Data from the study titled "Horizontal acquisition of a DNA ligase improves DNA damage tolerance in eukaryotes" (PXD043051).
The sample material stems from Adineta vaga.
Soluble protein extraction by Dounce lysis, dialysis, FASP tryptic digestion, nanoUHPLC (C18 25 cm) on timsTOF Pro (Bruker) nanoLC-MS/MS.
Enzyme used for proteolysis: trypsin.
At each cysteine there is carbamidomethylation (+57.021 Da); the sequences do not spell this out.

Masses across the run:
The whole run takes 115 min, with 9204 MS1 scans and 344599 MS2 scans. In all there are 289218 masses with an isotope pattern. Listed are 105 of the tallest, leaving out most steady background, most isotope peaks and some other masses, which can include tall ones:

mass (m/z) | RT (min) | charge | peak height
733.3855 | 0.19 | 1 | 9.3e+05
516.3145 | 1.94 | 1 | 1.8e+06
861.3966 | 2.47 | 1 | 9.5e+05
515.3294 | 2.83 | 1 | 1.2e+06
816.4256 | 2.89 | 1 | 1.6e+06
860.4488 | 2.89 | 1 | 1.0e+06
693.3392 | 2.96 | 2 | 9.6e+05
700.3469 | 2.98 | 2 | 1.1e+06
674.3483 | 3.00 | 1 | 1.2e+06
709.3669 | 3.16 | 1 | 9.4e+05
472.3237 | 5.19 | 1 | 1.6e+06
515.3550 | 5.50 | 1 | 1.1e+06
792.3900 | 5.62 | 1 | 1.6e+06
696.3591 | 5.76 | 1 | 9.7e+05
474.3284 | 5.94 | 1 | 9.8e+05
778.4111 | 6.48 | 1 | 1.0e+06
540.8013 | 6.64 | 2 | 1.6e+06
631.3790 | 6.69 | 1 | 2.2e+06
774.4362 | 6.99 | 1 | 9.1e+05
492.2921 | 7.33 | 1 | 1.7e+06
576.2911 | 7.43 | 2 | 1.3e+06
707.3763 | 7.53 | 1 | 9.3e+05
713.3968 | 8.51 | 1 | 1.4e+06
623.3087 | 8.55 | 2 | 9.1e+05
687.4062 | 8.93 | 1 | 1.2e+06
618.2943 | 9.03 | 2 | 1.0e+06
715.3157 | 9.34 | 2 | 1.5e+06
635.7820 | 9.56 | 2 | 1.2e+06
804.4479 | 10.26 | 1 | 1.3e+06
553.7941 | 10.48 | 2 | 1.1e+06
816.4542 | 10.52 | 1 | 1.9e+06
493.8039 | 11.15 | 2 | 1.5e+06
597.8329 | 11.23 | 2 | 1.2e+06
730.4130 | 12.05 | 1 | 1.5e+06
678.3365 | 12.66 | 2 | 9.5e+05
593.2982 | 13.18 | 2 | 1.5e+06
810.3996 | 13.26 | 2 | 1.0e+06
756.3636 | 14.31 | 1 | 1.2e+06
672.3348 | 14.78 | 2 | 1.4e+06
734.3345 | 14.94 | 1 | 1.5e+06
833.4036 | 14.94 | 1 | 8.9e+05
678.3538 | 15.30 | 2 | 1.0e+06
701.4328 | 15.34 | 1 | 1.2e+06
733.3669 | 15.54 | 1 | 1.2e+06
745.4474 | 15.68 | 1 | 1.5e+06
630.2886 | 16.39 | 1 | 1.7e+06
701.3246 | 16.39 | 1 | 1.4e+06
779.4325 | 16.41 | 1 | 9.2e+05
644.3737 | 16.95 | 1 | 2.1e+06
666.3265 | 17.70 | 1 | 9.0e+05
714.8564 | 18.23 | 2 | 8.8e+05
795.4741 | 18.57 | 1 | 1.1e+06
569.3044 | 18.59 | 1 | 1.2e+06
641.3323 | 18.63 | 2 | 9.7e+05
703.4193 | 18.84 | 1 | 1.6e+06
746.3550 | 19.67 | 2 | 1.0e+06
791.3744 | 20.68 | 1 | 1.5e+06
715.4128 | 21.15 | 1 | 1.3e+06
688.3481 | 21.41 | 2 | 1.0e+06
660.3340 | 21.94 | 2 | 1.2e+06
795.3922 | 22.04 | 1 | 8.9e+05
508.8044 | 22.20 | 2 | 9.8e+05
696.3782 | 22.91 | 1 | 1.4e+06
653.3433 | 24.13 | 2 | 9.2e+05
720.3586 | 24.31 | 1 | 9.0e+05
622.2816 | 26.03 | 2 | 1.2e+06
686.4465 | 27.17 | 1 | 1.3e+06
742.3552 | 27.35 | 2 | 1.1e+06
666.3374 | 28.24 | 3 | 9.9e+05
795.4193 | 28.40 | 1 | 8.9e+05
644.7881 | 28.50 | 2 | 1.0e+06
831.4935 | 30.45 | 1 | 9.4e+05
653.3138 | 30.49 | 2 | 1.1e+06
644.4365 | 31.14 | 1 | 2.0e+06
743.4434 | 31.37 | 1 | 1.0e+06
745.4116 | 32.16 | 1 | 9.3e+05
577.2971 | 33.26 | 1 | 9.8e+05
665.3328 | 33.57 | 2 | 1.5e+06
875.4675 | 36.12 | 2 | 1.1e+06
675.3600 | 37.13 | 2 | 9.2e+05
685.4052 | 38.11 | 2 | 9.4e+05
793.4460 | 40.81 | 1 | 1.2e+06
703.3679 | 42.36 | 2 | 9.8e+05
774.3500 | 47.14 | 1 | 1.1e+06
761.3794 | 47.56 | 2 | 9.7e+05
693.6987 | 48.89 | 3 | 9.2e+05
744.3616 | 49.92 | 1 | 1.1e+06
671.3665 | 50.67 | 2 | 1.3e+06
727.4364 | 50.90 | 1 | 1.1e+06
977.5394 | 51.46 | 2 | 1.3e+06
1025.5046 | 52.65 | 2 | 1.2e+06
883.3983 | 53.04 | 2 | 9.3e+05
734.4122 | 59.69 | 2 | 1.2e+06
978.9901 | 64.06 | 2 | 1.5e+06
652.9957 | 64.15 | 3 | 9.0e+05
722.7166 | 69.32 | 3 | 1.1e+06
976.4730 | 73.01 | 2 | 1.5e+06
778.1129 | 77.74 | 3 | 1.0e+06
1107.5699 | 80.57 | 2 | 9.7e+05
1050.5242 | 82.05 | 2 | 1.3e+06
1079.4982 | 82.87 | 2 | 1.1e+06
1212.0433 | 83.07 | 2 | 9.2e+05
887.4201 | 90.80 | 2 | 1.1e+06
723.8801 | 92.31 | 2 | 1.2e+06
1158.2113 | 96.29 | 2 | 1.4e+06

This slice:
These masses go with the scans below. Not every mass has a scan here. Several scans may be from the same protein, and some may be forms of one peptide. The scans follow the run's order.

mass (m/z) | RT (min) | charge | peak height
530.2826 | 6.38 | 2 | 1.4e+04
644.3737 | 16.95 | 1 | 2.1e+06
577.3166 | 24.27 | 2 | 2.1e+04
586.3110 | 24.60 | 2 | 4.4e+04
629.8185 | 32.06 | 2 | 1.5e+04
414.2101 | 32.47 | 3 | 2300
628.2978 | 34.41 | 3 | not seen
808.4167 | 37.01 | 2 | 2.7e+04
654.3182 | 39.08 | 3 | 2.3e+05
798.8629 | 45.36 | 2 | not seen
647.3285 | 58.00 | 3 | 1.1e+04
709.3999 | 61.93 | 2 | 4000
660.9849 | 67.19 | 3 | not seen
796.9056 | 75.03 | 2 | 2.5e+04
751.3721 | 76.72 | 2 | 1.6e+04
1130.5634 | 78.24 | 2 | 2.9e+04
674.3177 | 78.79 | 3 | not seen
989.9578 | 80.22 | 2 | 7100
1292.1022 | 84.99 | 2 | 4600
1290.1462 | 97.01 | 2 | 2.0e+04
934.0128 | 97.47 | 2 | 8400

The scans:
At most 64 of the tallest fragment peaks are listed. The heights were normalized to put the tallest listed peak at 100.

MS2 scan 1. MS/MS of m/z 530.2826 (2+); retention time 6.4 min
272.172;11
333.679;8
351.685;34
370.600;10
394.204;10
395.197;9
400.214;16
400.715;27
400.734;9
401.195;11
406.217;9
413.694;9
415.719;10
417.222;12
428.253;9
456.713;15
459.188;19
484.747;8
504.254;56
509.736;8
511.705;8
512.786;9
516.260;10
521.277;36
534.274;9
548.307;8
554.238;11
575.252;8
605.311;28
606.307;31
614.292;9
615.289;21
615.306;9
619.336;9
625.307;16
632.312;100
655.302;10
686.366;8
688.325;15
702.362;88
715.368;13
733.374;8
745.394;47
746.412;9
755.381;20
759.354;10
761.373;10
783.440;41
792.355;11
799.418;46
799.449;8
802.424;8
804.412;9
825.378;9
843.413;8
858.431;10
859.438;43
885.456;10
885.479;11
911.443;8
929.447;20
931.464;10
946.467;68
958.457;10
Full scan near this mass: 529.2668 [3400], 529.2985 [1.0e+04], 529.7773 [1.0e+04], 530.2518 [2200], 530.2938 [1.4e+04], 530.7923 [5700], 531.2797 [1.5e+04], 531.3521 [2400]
Top candidate: LSNLQSQNR (possible, 50%); else ISNIQSQNR (possible, 50%)
From: type I protein arginine methyltransferase (BJG266_LOCUS12242, A0A814C195, Adineta steineri)
Peak labels for the leading candidate:
- y5, 632.312
- y8, 946.467
- y4, 504.254
- y6, 745.394
- y7, 859.438
- precursor-H2O++, 521.277
- y5-NH3, 615.289
- y8-NH3, 929.447
- y3, 417.222
- b8, 885.456
- b4, 428.253
- y5-H2O, 614.292

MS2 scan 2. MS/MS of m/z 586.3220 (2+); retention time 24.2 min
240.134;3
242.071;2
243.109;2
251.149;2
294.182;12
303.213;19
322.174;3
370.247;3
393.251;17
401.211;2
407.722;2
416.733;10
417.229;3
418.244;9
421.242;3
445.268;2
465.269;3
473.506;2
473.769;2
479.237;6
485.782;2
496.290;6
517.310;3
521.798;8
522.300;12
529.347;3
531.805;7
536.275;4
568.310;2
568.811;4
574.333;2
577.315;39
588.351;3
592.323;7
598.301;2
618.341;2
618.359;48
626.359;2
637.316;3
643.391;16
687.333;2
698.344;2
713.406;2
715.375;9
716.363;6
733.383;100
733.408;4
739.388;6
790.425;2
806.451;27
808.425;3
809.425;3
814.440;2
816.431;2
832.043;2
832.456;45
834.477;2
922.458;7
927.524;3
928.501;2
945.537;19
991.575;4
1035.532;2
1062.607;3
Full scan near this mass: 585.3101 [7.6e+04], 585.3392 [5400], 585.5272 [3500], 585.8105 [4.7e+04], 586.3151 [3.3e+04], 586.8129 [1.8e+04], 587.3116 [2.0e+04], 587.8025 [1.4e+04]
Top candidate: EPLVDTVDKR (confident, 99%)
From: type I protein arginine methyltransferase (BJG266_LOCUS12242, A0A814C195, Adineta steineri)
Peak labels:
- y6, 733.383
- y5, 618.359
- y7, 832.456
- precursor-H2O++, 577.315
- y2, 303.213
- y8, 945.537
- y7++, 416.733
- y6-H2O, 715.375
- y3, 418.244
- y9++, 521.798
- y6-NH3, 716.363
- b5-H2O, 536.275
- y8-H2O, 927.524
- b4-H2O, 421.242
- b6-H2O, 637.316
- b3-H2O, 322.174
- y4, 517.310
- y3-NH3, 401.211
- y7-H2O, 814.440
- y7-H2O++, 407.722
- y8-NH3, 928.501

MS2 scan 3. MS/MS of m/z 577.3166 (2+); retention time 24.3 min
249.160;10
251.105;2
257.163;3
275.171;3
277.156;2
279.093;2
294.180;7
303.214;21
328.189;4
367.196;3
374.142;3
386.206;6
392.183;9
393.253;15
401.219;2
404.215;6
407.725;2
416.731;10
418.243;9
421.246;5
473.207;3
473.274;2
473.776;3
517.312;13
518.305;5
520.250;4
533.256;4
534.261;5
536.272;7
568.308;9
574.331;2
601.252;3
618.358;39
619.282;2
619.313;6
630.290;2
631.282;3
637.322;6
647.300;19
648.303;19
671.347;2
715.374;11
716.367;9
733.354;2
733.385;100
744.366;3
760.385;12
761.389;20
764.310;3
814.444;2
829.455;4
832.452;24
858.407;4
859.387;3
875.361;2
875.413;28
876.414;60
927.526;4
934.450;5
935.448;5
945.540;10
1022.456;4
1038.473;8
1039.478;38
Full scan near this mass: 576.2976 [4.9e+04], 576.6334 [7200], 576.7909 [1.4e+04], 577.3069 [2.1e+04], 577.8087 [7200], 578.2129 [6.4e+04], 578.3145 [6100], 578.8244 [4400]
Against scan 2, this peptide measures about 18.01 Da lighter. Recurring here: scan 2's y2, y3, y4, y5, y6, y7, y7++ and y8.
Top candidate: [-18.0106]-EPLVDTVDKR (likely, 75%)
From: type I protein arginine methyltransferase (BJG266_LOCUS12242, A0A814C195, Adineta steineri), if the peptide is right
Peak labels:
- y6, 733.385
- y5, 618.358
- y7, 832.452
- y2, 303.214
- a4, 393.253
- y4, 517.312
- y6-H2O, 715.374
- y8, 945.540
- y7++, 416.731
- y3, 418.243
- precursor-H2O++, 568.308
- y6-NH3, 716.367
- a3, 294.180
- b5, 536.272
- b6, 637.322
- b6-H2O, 619.313
- b4, 421.246
- int LVD, 328.189
- y8-H2O, 927.526
- y6++, 367.196
- y8++ iso1, 473.776
- y8++, 473.274
- y3-NH3, 401.219
- y7-H2O, 814.444
- y7-H2O++, 407.725

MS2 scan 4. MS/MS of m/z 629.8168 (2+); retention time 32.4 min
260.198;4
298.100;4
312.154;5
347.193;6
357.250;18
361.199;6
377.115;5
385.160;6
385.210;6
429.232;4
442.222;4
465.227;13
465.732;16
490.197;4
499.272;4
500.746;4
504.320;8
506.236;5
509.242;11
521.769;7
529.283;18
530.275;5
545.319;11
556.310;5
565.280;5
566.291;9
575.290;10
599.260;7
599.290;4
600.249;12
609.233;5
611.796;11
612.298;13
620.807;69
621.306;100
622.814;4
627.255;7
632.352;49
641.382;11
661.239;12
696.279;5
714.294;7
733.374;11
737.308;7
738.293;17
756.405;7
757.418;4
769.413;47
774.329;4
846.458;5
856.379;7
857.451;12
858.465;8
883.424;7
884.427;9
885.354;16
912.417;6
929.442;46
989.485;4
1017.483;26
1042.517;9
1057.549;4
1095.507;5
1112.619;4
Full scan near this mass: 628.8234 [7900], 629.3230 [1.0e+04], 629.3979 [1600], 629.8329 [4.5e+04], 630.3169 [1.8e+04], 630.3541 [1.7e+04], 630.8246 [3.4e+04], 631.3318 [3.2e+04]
Top candidate: QICTDHFPLK (possible, 50%); else QICTDHFPIK (possible, 50%)
From: type I protein arginine methyltransferase (BJG266_LOCUS12242, A0A814C195, Adineta steineri)
Peak labels for the leading candidate:
- precursor-NH3++, 621.306
- precursor-H2O++, 620.807
- y8, 1017.483
- y3, 357.250
- b6-NH3, 738.293
- b7-NH3, 885.354
- b5-H2O, 600.249
- y7, 857.451
- y5, 641.382
- y8++, 509.242
- y4, 504.320
- b6-H2O, 737.308
- y6, 756.405
- b3-NH3, 385.160
- int CTD, 377.115
- b9-NH3, 1095.507
- int ICTD, 490.197
- y7++, 429.232
- y2, 260.198

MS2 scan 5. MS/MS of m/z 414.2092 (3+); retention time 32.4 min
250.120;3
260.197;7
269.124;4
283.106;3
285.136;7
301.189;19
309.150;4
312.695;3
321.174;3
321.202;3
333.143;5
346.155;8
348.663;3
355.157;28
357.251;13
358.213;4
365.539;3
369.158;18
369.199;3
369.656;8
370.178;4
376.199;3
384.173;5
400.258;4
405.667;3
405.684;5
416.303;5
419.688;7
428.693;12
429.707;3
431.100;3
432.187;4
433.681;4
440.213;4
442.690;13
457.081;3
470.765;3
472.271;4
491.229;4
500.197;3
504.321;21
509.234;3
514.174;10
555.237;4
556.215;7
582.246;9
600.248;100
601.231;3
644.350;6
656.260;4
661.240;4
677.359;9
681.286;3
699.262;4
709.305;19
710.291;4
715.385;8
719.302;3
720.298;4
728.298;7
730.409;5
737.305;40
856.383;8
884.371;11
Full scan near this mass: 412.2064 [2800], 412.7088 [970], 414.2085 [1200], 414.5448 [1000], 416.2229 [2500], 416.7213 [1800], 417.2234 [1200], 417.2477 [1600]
Top candidate: unidentified

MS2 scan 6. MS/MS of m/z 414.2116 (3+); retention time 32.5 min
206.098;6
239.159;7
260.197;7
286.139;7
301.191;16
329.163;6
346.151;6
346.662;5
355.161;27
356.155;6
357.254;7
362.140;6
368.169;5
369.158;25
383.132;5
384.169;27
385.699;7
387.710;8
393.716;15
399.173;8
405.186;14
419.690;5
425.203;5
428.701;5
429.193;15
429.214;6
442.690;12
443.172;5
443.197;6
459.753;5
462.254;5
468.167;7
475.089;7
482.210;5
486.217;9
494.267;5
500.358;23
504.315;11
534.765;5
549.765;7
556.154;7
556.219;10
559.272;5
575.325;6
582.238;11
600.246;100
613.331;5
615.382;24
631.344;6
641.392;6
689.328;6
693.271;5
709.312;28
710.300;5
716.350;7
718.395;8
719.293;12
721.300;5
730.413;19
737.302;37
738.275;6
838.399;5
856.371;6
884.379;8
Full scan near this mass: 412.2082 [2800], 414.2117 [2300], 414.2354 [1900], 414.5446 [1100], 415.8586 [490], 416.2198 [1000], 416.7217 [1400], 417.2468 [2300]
Top candidate: unidentified

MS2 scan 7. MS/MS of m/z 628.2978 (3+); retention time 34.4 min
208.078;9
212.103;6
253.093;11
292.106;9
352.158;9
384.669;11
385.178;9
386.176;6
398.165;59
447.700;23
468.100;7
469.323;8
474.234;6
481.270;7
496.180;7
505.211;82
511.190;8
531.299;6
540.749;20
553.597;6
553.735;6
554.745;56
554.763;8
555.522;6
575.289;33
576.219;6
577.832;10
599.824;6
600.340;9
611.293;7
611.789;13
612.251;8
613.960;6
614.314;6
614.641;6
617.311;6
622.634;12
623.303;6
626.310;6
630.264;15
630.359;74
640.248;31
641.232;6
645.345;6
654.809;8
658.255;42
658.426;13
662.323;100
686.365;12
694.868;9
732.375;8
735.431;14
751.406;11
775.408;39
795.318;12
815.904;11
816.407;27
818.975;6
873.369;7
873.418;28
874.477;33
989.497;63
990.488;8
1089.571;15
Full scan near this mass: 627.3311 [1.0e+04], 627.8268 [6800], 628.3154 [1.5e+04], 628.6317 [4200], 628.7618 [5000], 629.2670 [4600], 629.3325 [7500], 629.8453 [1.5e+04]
Top candidate: HDGNSFHVDVLSTANNR (likely, 70%); else HDGNSFHVDVISTANNR (unlikely, 30%)
From: Nuclear RNA export factor 1-like protein (EDS130_LOCUS32066, A0A815FTQ6, Adineta ricciae)
Peak labels for the leading candidate:
- y6, 662.323
- b9++, 505.211
- y9, 989.497
- b7++, 398.165
- b10++, 554.745
- b6, 658.255
- y7, 775.408
- y5, 575.289
- y8, 874.477
- b6-H2O, 640.248
- y16++, 873.418
- b8++, 447.700
- a6, 630.264
- b7, 795.318
- precursor-NH3+++, 622.634
- y15++, 815.904
- b2, 253.093
- b3-H2O, 292.106
- b12++, 654.809
- b5, 511.190
- b11++, 611.293
- y3-NH3, 386.176
- b6-NH3, 641.232

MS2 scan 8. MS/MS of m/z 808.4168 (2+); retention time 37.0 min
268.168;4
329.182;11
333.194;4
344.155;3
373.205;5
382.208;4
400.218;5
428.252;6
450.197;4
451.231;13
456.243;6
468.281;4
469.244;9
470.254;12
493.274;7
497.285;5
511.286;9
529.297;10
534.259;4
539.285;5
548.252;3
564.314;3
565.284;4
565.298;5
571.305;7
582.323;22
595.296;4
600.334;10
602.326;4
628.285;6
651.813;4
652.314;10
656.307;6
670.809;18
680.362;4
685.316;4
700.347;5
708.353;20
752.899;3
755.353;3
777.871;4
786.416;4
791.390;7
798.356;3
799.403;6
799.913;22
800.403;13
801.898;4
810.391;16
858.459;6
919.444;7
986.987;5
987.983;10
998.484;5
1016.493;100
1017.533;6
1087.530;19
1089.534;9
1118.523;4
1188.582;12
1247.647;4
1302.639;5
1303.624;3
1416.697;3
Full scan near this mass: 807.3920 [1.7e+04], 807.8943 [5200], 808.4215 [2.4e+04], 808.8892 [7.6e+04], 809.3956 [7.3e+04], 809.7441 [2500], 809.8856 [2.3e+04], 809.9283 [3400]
Top candidate: TVINTAPGAGYTHWK (confident, 99%)
From: type I protein arginine methyltransferase (BJG266_LOCUS12242, A0A814C195, Adineta steineri)
Peak labels:
- y9, 1016.493
- precursor-NH3++, 799.913
- b6-H2O, 582.323
- y13++, 708.353
- y10, 1087.530
- y3, 470.254
- y11, 1188.582
- int INT, 329.182
- b5, 529.297
- b6, 600.334
- b5-H2O, 511.286
- y6, 791.390
- y8, 919.444
- y4, 571.305
- precursor-H2O++, 799.403
- b4, 428.252
- int INTA, 400.218
- y12, 1302.639
- y9-H2O, 998.484
- b7-NH3, 680.362
- y12++, 651.813
- y2, 333.194

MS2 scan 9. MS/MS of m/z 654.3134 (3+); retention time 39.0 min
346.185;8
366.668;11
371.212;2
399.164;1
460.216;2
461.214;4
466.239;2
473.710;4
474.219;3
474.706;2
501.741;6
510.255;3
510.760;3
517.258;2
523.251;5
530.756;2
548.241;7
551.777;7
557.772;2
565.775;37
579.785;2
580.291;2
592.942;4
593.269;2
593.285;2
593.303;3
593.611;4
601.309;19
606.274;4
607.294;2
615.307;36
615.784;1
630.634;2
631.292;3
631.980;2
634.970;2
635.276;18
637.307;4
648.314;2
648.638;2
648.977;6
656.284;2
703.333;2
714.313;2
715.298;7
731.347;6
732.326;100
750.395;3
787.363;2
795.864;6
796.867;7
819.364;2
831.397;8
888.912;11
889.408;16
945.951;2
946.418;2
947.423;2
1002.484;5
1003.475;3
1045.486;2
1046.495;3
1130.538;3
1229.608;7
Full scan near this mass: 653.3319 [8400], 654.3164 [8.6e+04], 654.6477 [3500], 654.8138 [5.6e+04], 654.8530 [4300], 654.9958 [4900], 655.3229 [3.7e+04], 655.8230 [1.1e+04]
Top candidate: no peptide assigned

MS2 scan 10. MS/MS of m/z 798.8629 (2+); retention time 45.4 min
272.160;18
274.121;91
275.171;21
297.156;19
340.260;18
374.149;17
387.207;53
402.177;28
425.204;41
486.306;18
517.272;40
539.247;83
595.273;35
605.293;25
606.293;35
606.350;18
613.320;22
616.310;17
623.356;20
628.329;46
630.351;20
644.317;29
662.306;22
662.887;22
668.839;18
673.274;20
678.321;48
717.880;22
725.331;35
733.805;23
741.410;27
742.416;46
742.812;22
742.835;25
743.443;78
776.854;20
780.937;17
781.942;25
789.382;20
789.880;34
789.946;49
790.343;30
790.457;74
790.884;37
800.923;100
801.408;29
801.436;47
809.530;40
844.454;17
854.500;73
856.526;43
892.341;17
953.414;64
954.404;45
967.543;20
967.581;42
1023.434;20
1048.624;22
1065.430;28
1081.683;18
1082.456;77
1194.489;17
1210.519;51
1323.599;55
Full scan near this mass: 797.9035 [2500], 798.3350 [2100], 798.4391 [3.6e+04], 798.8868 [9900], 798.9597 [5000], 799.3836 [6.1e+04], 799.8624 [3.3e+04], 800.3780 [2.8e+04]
Top candidate: LCLQENNWNYDK (confident, 99%)
From: Nuclear RNA export factor 1-like protein (EDS130_LOCUS32066, A0A815FTQ6, Adineta ricciae)
Peak labels:
- b2, 274.121
- y4, 539.247
- y8, 1082.456
- y7, 953.414
- y10, 1323.599
- b3, 387.207
- y9, 1210.519
- y3, 425.204
- y5, 725.331
- precursor-NH3++, 790.343
- b5, 644.317
- y8-NH3, 1065.430
- y11-NH3++, 733.805
- y10++, 662.306
- a5, 616.310

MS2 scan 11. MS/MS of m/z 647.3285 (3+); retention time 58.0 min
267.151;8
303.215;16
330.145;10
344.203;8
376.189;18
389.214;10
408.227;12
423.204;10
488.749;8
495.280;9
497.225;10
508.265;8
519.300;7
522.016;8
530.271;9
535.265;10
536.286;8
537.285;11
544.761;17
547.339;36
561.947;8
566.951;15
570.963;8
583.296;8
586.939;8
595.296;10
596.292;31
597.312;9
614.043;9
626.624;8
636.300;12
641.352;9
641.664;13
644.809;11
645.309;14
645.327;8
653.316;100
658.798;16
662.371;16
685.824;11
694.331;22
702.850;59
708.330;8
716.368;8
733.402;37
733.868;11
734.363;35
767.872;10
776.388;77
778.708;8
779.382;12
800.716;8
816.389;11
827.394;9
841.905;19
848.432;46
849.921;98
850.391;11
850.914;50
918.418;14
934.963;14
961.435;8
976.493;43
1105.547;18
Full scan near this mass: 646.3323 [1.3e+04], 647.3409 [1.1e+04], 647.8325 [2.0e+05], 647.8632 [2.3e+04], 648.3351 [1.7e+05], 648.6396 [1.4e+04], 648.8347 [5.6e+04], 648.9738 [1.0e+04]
Top candidate: AGIFFVNSQQDADMLKR (confident, 99%)
From: Nuclear RNA export factor 1-like protein (EDS130_LOCUS32066, A0A815FTQ6, Adineta ricciae)
Peak labels:
- y11++, 653.316
- y14++, 849.921
- y13++, 776.388
- y12++, 702.850
- y7, 848.432
- y8, 976.493
- y6, 733.402
- y4, 547.339
- y10++, 596.292
- y12-NH3++, 694.331
- y2, 303.215
- y5, 662.371
- y14+++, 566.951
- y16++, 934.963
- y11-NH3++ iso1, 645.309
- precursor-NH3+++, 641.664
- int IFF, 408.227
- y11-NH3++, 644.809
- y13-NH3++, 767.872
- b4, 389.214
- y8++, 488.749
- y6-NH3, 716.368
- b5, 536.286

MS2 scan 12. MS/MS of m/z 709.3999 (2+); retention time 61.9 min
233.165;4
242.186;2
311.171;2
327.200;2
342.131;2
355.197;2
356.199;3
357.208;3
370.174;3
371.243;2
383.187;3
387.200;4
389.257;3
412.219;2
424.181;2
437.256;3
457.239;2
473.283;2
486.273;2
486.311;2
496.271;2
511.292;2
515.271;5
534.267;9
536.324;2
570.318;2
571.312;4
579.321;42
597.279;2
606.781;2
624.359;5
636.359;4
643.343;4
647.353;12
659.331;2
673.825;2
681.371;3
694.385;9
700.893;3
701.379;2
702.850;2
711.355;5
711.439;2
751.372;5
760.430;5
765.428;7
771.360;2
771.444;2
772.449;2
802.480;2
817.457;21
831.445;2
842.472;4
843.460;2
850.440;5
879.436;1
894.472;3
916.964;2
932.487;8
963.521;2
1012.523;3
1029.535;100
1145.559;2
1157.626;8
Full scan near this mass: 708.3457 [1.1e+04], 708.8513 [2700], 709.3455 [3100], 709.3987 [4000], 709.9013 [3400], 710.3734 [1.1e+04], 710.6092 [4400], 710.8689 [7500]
Top candidate: FLKPDGLIFPDR (confident, 99%)
From: type I protein arginine methyltransferase (BJG266_LOCUS12242, A0A814C195, Adineta steineri)
Peak labels:
- y9, 1029.535
- y10++, 579.321
- y7, 817.457
- y5, 647.353
- y4, 534.267
- y8, 932.487
- y10, 1157.626
- y9++, 515.271
- y6, 760.430
- y3, 387.200
- a2, 233.165
- int PDGLIF, 643.343
- y3-NH3, 370.174
- y9-NH3, 1012.523
- precursor-NH3++, 700.893
- b3, 389.257
- b4, 486.311
- int LK, 242.186
- b3-H2O, 371.243
- y10-H2O++, 570.318
- b7, 771.444

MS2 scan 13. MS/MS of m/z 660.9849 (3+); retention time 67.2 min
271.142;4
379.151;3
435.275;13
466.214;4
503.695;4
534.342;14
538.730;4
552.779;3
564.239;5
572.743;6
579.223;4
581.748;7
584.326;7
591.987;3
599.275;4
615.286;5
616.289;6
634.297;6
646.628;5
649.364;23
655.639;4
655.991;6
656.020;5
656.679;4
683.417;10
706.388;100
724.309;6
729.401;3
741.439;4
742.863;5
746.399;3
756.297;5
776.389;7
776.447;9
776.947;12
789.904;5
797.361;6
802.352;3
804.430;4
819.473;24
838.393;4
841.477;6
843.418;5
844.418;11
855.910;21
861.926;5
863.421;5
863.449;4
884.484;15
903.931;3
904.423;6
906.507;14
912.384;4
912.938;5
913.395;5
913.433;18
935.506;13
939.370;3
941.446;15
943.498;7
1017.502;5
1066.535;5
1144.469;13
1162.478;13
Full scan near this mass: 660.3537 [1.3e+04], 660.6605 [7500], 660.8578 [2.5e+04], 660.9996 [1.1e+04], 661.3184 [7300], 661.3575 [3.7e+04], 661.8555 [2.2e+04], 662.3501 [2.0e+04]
Top candidate: VGNPEHYDYSLGDVIFR (confident, 99%)
From: Uncharacterized protein (EDS130_LOCUS41454, A0A815RRC0, Adineta ricciae)
Peak labels:
- y6, 706.388
- y7, 819.473
- y5, 649.364
- y14++, 855.910
- y16++, 941.446
- y4, 534.342
- y8, 906.507
- b10, 1162.478
- y3, 435.275
- b10-H2O, 1144.469
- b10++, 581.748
- y15-NH3++, 904.423
- b6, 634.297
- b13++, 724.309
- b10-H2O++, 572.743
- b6-H2O, 616.289
- b7, 797.361
- y15++, 912.938
- y12++, 742.863
- b8 iso1, 913.395
- b8, 912.384
- int HYDY, 579.223
- b3, 271.142
- b16++, 903.931

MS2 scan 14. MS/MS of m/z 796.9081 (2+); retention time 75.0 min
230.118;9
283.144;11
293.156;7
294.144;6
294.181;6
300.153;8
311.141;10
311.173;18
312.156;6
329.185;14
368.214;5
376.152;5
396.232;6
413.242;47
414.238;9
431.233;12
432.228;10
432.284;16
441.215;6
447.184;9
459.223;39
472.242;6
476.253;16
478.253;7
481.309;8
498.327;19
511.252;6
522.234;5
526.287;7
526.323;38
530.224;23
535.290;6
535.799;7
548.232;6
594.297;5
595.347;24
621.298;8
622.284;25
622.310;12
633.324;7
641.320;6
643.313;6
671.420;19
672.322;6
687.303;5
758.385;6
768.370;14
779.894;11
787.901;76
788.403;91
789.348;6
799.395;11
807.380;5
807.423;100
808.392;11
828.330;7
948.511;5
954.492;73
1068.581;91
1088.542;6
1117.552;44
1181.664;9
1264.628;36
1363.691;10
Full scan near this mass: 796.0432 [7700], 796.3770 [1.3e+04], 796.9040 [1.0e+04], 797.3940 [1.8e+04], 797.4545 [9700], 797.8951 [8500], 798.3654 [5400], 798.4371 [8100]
Top candidate: QTVFYFPDYATIK (possible, 50%); else QTVFYFPDYATLK (possible, 50%)
From: type I protein arginine methyltransferase (BJG266_LOCUS12242, A0A814C195, Adineta steineri)
Peak labels for the leading candidate:
- y7, 807.423
- precursor-NH3++, 788.403
- precursor-H2O++, 787.901
- y8, 954.492
- y9, 1117.552
- b4-NH3, 459.223
- y10, 1264.628
- b5-NH3, 622.284
- y5, 595.347
- b3-H2O, 311.173
- y4, 432.284
- b4, 476.253
- b3, 329.185
- b6-H2O, 768.370
- int FY-CO, 283.144
- int FY, 311.141
- y11, 1363.691
- b2, 230.118
- b5-H2O, 621.298
- b3-NH3, 312.156
- int PDY, 376.152

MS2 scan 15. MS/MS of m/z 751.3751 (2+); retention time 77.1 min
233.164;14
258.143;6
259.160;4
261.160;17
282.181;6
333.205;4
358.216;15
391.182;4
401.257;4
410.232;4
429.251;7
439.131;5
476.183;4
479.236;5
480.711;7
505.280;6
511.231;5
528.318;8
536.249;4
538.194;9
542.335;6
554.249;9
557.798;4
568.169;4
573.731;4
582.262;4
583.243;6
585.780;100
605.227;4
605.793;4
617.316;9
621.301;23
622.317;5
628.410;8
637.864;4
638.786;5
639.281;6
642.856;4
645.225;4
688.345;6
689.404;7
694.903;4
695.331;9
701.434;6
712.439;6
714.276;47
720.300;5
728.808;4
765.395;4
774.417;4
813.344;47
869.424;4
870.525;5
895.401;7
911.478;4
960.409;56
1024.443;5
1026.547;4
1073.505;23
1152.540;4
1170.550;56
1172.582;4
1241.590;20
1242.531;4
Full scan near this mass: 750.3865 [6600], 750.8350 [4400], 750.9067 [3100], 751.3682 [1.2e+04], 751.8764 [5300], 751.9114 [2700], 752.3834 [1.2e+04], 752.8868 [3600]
Top candidate: FLAPLFVCYDEK (confident, 99%)
From: Centrosomal protein of 89 kDa (BJG266_LOCUS23691, A0A815QFC4, Adineta steineri)
Peak labels:
- y9++, 585.780
- y7, 960.409
- y9, 1170.550
- y5, 714.276
- y6, 813.344
- y8, 1073.505
- y10++, 621.301
- y10, 1241.590
- b2, 261.160
- a2, 233.164
- y4, 554.249
- int PLFVC, 617.316
- int VCYD, 538.194
- b4, 429.251
- b6, 689.404
- y7++, 480.711
- b5, 542.335
- y2-H2O, 258.143
- int LAP, 282.181
- int CYD, 439.131
- a4, 401.257
- y3, 391.182
- y9-H2O, 1152.540
- int CYDE, 568.169

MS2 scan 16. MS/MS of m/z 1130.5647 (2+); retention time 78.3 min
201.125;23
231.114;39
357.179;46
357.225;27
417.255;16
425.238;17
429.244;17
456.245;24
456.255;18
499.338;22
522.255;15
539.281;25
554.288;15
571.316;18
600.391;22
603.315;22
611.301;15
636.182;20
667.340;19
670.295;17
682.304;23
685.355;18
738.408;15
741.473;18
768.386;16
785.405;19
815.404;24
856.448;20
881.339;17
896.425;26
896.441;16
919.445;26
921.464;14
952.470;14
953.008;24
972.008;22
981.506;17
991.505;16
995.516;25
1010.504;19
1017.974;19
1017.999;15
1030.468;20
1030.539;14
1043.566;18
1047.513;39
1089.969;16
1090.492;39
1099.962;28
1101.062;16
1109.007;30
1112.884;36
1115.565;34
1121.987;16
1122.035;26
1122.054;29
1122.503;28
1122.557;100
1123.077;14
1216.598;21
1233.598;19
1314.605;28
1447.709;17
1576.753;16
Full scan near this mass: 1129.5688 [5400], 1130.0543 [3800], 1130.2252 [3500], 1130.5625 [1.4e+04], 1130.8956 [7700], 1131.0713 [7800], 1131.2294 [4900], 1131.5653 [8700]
Top candidate: NLEVDLETIWQTTNADNKR (confident, 99%)
From: Centrosomal protein of 89 kDa (BJG266_LOCUS23691, A0A815QFC4, Adineta steineri)
Peak labels:
- b3, 357.179
- y9, 1047.513
- precursor-NH3++, 1122.054
- y8, 919.445
- b4, 456.245
- y5, 603.315
- y9-NH3, 1030.468
- b6-NH3, 667.340
- y10, 1233.598
- b9-NH3, 1010.504
- y12, 1447.709
- y3, 417.255
- b8-H2O, 896.441
- y13, 1576.753
- y16++, 952.470

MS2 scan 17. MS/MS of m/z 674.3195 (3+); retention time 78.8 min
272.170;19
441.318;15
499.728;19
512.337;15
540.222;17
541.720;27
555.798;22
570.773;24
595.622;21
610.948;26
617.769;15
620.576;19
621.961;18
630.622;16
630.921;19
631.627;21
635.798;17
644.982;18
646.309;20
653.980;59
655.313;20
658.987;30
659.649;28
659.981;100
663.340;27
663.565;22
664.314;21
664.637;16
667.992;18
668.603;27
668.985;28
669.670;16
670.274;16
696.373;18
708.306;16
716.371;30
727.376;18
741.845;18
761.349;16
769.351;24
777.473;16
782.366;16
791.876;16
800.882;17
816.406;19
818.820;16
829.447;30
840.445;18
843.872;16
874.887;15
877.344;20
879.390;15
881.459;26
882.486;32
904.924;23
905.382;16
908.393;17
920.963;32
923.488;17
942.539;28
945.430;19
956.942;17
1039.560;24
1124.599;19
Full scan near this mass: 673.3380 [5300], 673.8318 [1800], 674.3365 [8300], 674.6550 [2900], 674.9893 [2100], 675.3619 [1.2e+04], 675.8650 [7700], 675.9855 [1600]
Top candidate: no confident match

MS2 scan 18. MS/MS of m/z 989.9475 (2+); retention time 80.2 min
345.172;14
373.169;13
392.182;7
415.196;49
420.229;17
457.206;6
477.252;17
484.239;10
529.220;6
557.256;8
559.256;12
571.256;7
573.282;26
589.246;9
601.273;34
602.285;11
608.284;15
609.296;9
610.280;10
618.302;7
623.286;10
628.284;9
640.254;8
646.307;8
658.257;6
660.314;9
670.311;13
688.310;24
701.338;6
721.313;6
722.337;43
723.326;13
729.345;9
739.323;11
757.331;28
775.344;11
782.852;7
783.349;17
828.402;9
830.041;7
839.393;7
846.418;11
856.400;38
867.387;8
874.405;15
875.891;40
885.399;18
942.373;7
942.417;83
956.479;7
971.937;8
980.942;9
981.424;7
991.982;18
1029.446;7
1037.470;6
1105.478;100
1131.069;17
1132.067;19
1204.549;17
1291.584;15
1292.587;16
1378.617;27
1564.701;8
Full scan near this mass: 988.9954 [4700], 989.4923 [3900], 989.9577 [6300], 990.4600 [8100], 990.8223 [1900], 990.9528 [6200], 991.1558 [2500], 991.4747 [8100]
Top candidate: VEWWSSVYGYNMGCLK (confident, 99%)
From: a variant or close relative of type I protein arginine methyltransferase (BJG266_LOCUS12242, A0A814C195, Adineta steineri)
Peak labels:
- y9, 1105.478
- y8, 942.417
- b3, 415.196
- y6, 722.337
- y14++, 875.891
- b7-H2O, 856.400
- b4, 601.273
- b6-H2O, 757.331
- y12, 1378.617
- a4, 573.282
- b5, 688.310
- y7, 885.399
- y4, 477.252
- y10, 1204.549
- y3, 420.229
- y11 iso1, 1292.587
- b7, 874.405
- y5, 608.284
- y11, 1291.584
- int WW-CO, 345.172
- int WW, 373.169
- b5-H2O, 670.311
- a7, 846.418
- b6, 775.344
- precursor-H2O++, 980.942
- a5, 660.314
- int EWWS, 589.246
- y13, 1564.701
- y14-NH3++, 867.387
- precursor-NH3++, 981.424
- y13++, 782.852
- b8, 1037.470

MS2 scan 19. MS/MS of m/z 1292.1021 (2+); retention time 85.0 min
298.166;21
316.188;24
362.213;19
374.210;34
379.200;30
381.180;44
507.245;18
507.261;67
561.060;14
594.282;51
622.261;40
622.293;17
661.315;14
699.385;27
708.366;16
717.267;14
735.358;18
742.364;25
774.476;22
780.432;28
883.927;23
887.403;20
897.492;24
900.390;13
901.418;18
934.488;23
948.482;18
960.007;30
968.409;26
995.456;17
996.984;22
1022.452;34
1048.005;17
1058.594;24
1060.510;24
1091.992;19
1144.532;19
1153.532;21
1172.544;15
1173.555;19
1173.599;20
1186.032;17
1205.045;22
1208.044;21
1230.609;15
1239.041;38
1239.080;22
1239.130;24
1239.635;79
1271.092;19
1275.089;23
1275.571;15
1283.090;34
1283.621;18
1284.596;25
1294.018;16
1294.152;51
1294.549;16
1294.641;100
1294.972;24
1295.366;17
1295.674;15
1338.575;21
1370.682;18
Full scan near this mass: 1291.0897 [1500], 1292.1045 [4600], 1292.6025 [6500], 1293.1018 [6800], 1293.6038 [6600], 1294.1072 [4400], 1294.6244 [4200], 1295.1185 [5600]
Top candidate: SITYELMDSVDTHLNELDQTMK (probable, 90%)
From: Nucleoporin NSP1-like C-terminal domain-containing protein (EDS130_LOCUS18037, A0A814LHC0, Adineta ricciae)
Peak labels:
- y4, 507.261
- b5, 594.282
- precursor-H2O++, 1283.090
- b9-H2O, 1022.452
- y3, 379.200
- b20++, 1153.532
- b20-H2O++, 1144.532
- y6, 735.358
- y5, 622.293
- y17++, 995.456

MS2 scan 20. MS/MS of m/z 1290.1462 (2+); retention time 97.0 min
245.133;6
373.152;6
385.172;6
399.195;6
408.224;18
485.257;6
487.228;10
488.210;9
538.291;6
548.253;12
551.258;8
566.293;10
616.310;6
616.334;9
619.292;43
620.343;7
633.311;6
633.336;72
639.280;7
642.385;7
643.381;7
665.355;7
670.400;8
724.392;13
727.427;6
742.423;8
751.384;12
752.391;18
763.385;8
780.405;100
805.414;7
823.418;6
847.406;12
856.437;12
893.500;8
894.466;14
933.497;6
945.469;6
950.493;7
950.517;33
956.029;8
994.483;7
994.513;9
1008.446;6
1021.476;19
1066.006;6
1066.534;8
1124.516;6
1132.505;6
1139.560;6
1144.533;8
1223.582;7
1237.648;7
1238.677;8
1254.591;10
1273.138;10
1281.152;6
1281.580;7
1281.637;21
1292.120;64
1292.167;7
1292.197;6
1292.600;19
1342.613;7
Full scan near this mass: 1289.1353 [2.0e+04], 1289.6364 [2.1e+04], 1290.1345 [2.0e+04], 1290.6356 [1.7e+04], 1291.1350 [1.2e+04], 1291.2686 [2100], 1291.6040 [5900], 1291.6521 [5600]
Top candidate: LDLTNLADDEELSSLGIFPQFNK (probable, 90%)
From: a variant or close relative of Nuclear RNA export factor 1-like protein (EDS130_LOCUS32066, A0A815FTQ6, Adineta ricciae)
Peak labels:
- y6, 780.405
- y5, 633.336
- y8, 950.517
- precursor-NH3++, 1281.637
- y3, 408.224
- b7-NH3, 724.392
- b8, 856.437
- int PQFN, 487.228
- y6-NH3, 763.385
- y7, 893.500
- b12, 1342.613
- y11, 1237.648
- precursor-H2O++, 1281.152
- y8-NH3, 933.497
- y5-NH3, 616.310

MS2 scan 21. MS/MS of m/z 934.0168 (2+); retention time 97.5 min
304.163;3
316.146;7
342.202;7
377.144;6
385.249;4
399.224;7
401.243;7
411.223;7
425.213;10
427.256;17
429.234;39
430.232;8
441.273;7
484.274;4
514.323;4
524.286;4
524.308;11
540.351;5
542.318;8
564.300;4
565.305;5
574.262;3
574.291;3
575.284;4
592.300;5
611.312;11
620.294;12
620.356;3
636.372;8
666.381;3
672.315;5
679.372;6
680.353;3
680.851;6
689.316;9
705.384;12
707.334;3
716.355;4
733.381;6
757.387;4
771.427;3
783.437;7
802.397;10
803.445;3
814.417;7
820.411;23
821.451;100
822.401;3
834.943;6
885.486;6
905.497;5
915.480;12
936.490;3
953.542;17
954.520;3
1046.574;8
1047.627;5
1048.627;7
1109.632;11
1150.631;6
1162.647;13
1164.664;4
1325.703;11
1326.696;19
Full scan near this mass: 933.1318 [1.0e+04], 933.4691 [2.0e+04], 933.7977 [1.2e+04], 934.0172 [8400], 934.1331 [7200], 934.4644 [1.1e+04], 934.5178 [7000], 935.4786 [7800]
Top candidate: VVLDIGCGVGIFSLFAAK with an M+1 precursor (probable, 90%)
From: type I protein arginine methyltransferase (BJG266_LOCUS12242, A0A814C195, Adineta steineri) (or a close relative)
Peak labels:
- y13, 1326.696
- y9, 953.542
- b4, 427.256
- y11, 1109.632
- y6, 636.372
- b8, 814.417
- y7, 783.437
- b7, 757.387

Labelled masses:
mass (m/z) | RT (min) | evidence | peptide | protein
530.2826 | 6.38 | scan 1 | LSNLQSQNR (I or L uncertain) | type I protein arginine methyltransferase (A0A814C195)
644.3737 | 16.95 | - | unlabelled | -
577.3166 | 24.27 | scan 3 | [-18.0106]-EPLVDTVDKR (uncertain) | type I protein arginine methyltransferase (A0A814C195), if the peptide is right
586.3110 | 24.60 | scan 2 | EPLVDTVDKR | type I protein arginine methyltransferase (A0A814C195)
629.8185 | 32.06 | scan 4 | QICTDHFPLK (I or L uncertain) | type I protein arginine methyltransferase (A0A814C195)
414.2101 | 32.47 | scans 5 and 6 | unlabelled | -
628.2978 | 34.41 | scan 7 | HDGNSFHVDVLSTANNR (I or L uncertain) | Nuclear RNA export factor 1-like protein (A0A815FTQ6)
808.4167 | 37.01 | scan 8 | TVINTAPGAGYTHWK | type I protein arginine methyltransferase (A0A814C195)
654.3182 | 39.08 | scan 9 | unlabelled | -
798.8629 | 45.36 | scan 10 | LCLQENNWNYDK | Nuclear RNA export factor 1-like protein (A0A815FTQ6)
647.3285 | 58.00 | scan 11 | AGIFFVNSQQDADMLKR | Nuclear RNA export factor 1-like protein (A0A815FTQ6)
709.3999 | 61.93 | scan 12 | FLKPDGLIFPDR | type I protein arginine methyltransferase (A0A814C195)
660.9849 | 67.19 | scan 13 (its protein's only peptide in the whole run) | VGNPEHYDYSLGDVIFR | Uncharacterized protein (A0A815RRC0) (rests on one peptide)
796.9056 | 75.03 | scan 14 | QTVFYFPDYATIK (I or L uncertain) | type I protein arginine methyltransferase (A0A814C195)
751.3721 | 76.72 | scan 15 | FLAPLFVCYDEK | Centrosomal protein of 89 kDa (A0A815QFC4)
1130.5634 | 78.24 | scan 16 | NLEVDLETIWQTTNADNKR | Centrosomal protein of 89 kDa (A0A815QFC4)
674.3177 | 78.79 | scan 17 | unlabelled | -
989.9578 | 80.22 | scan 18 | VEWWSSVYGYNMGCLK | a variant or close relative of type I protein arginine methyltransferase (A0A814C195)
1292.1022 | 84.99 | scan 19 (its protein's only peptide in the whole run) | SITYELMDSVDTHLNELDQTMK | Nucleoporin NSP1-like C-terminal domain-containing protein (A0A814LHC0) (rests on one peptide)
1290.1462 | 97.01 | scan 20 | LDLTNLADDEELSSLGIFPQFNK | a variant or close relative of Nuclear RNA export factor 1-like protein (A0A815FTQ6)
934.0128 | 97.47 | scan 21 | VVLDIGCGVGIFSLFAAK with an M+1 precursor | type I protein arginine methyltransferase (A0A814C195) (or a close relative)

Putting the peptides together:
- Scans 1, 2, 4, 8, 12, 14, 18 and 21: 8 peptides of type I protein arginine methyltransferase (BJG266_LOCUS12242, A0A814C195, Adineta steineri) or of its close relatives. Scan 3 may belong here too.
- Scans 7, 10, 11 and 20: 4 peptides of Nuclear RNA export factor 1-like protein (EDS130_LOCUS32066, A0A815FTQ6, Adineta ricciae) or of its close relatives.
- Scans 15 and 16: 2 peptides of Centrosomal protein of 89 kDa (BJG266_LOCUS23691, A0A815QFC4, Adineta steineri). These scans cover residues 449-460 and 804-822 of its 834 residues.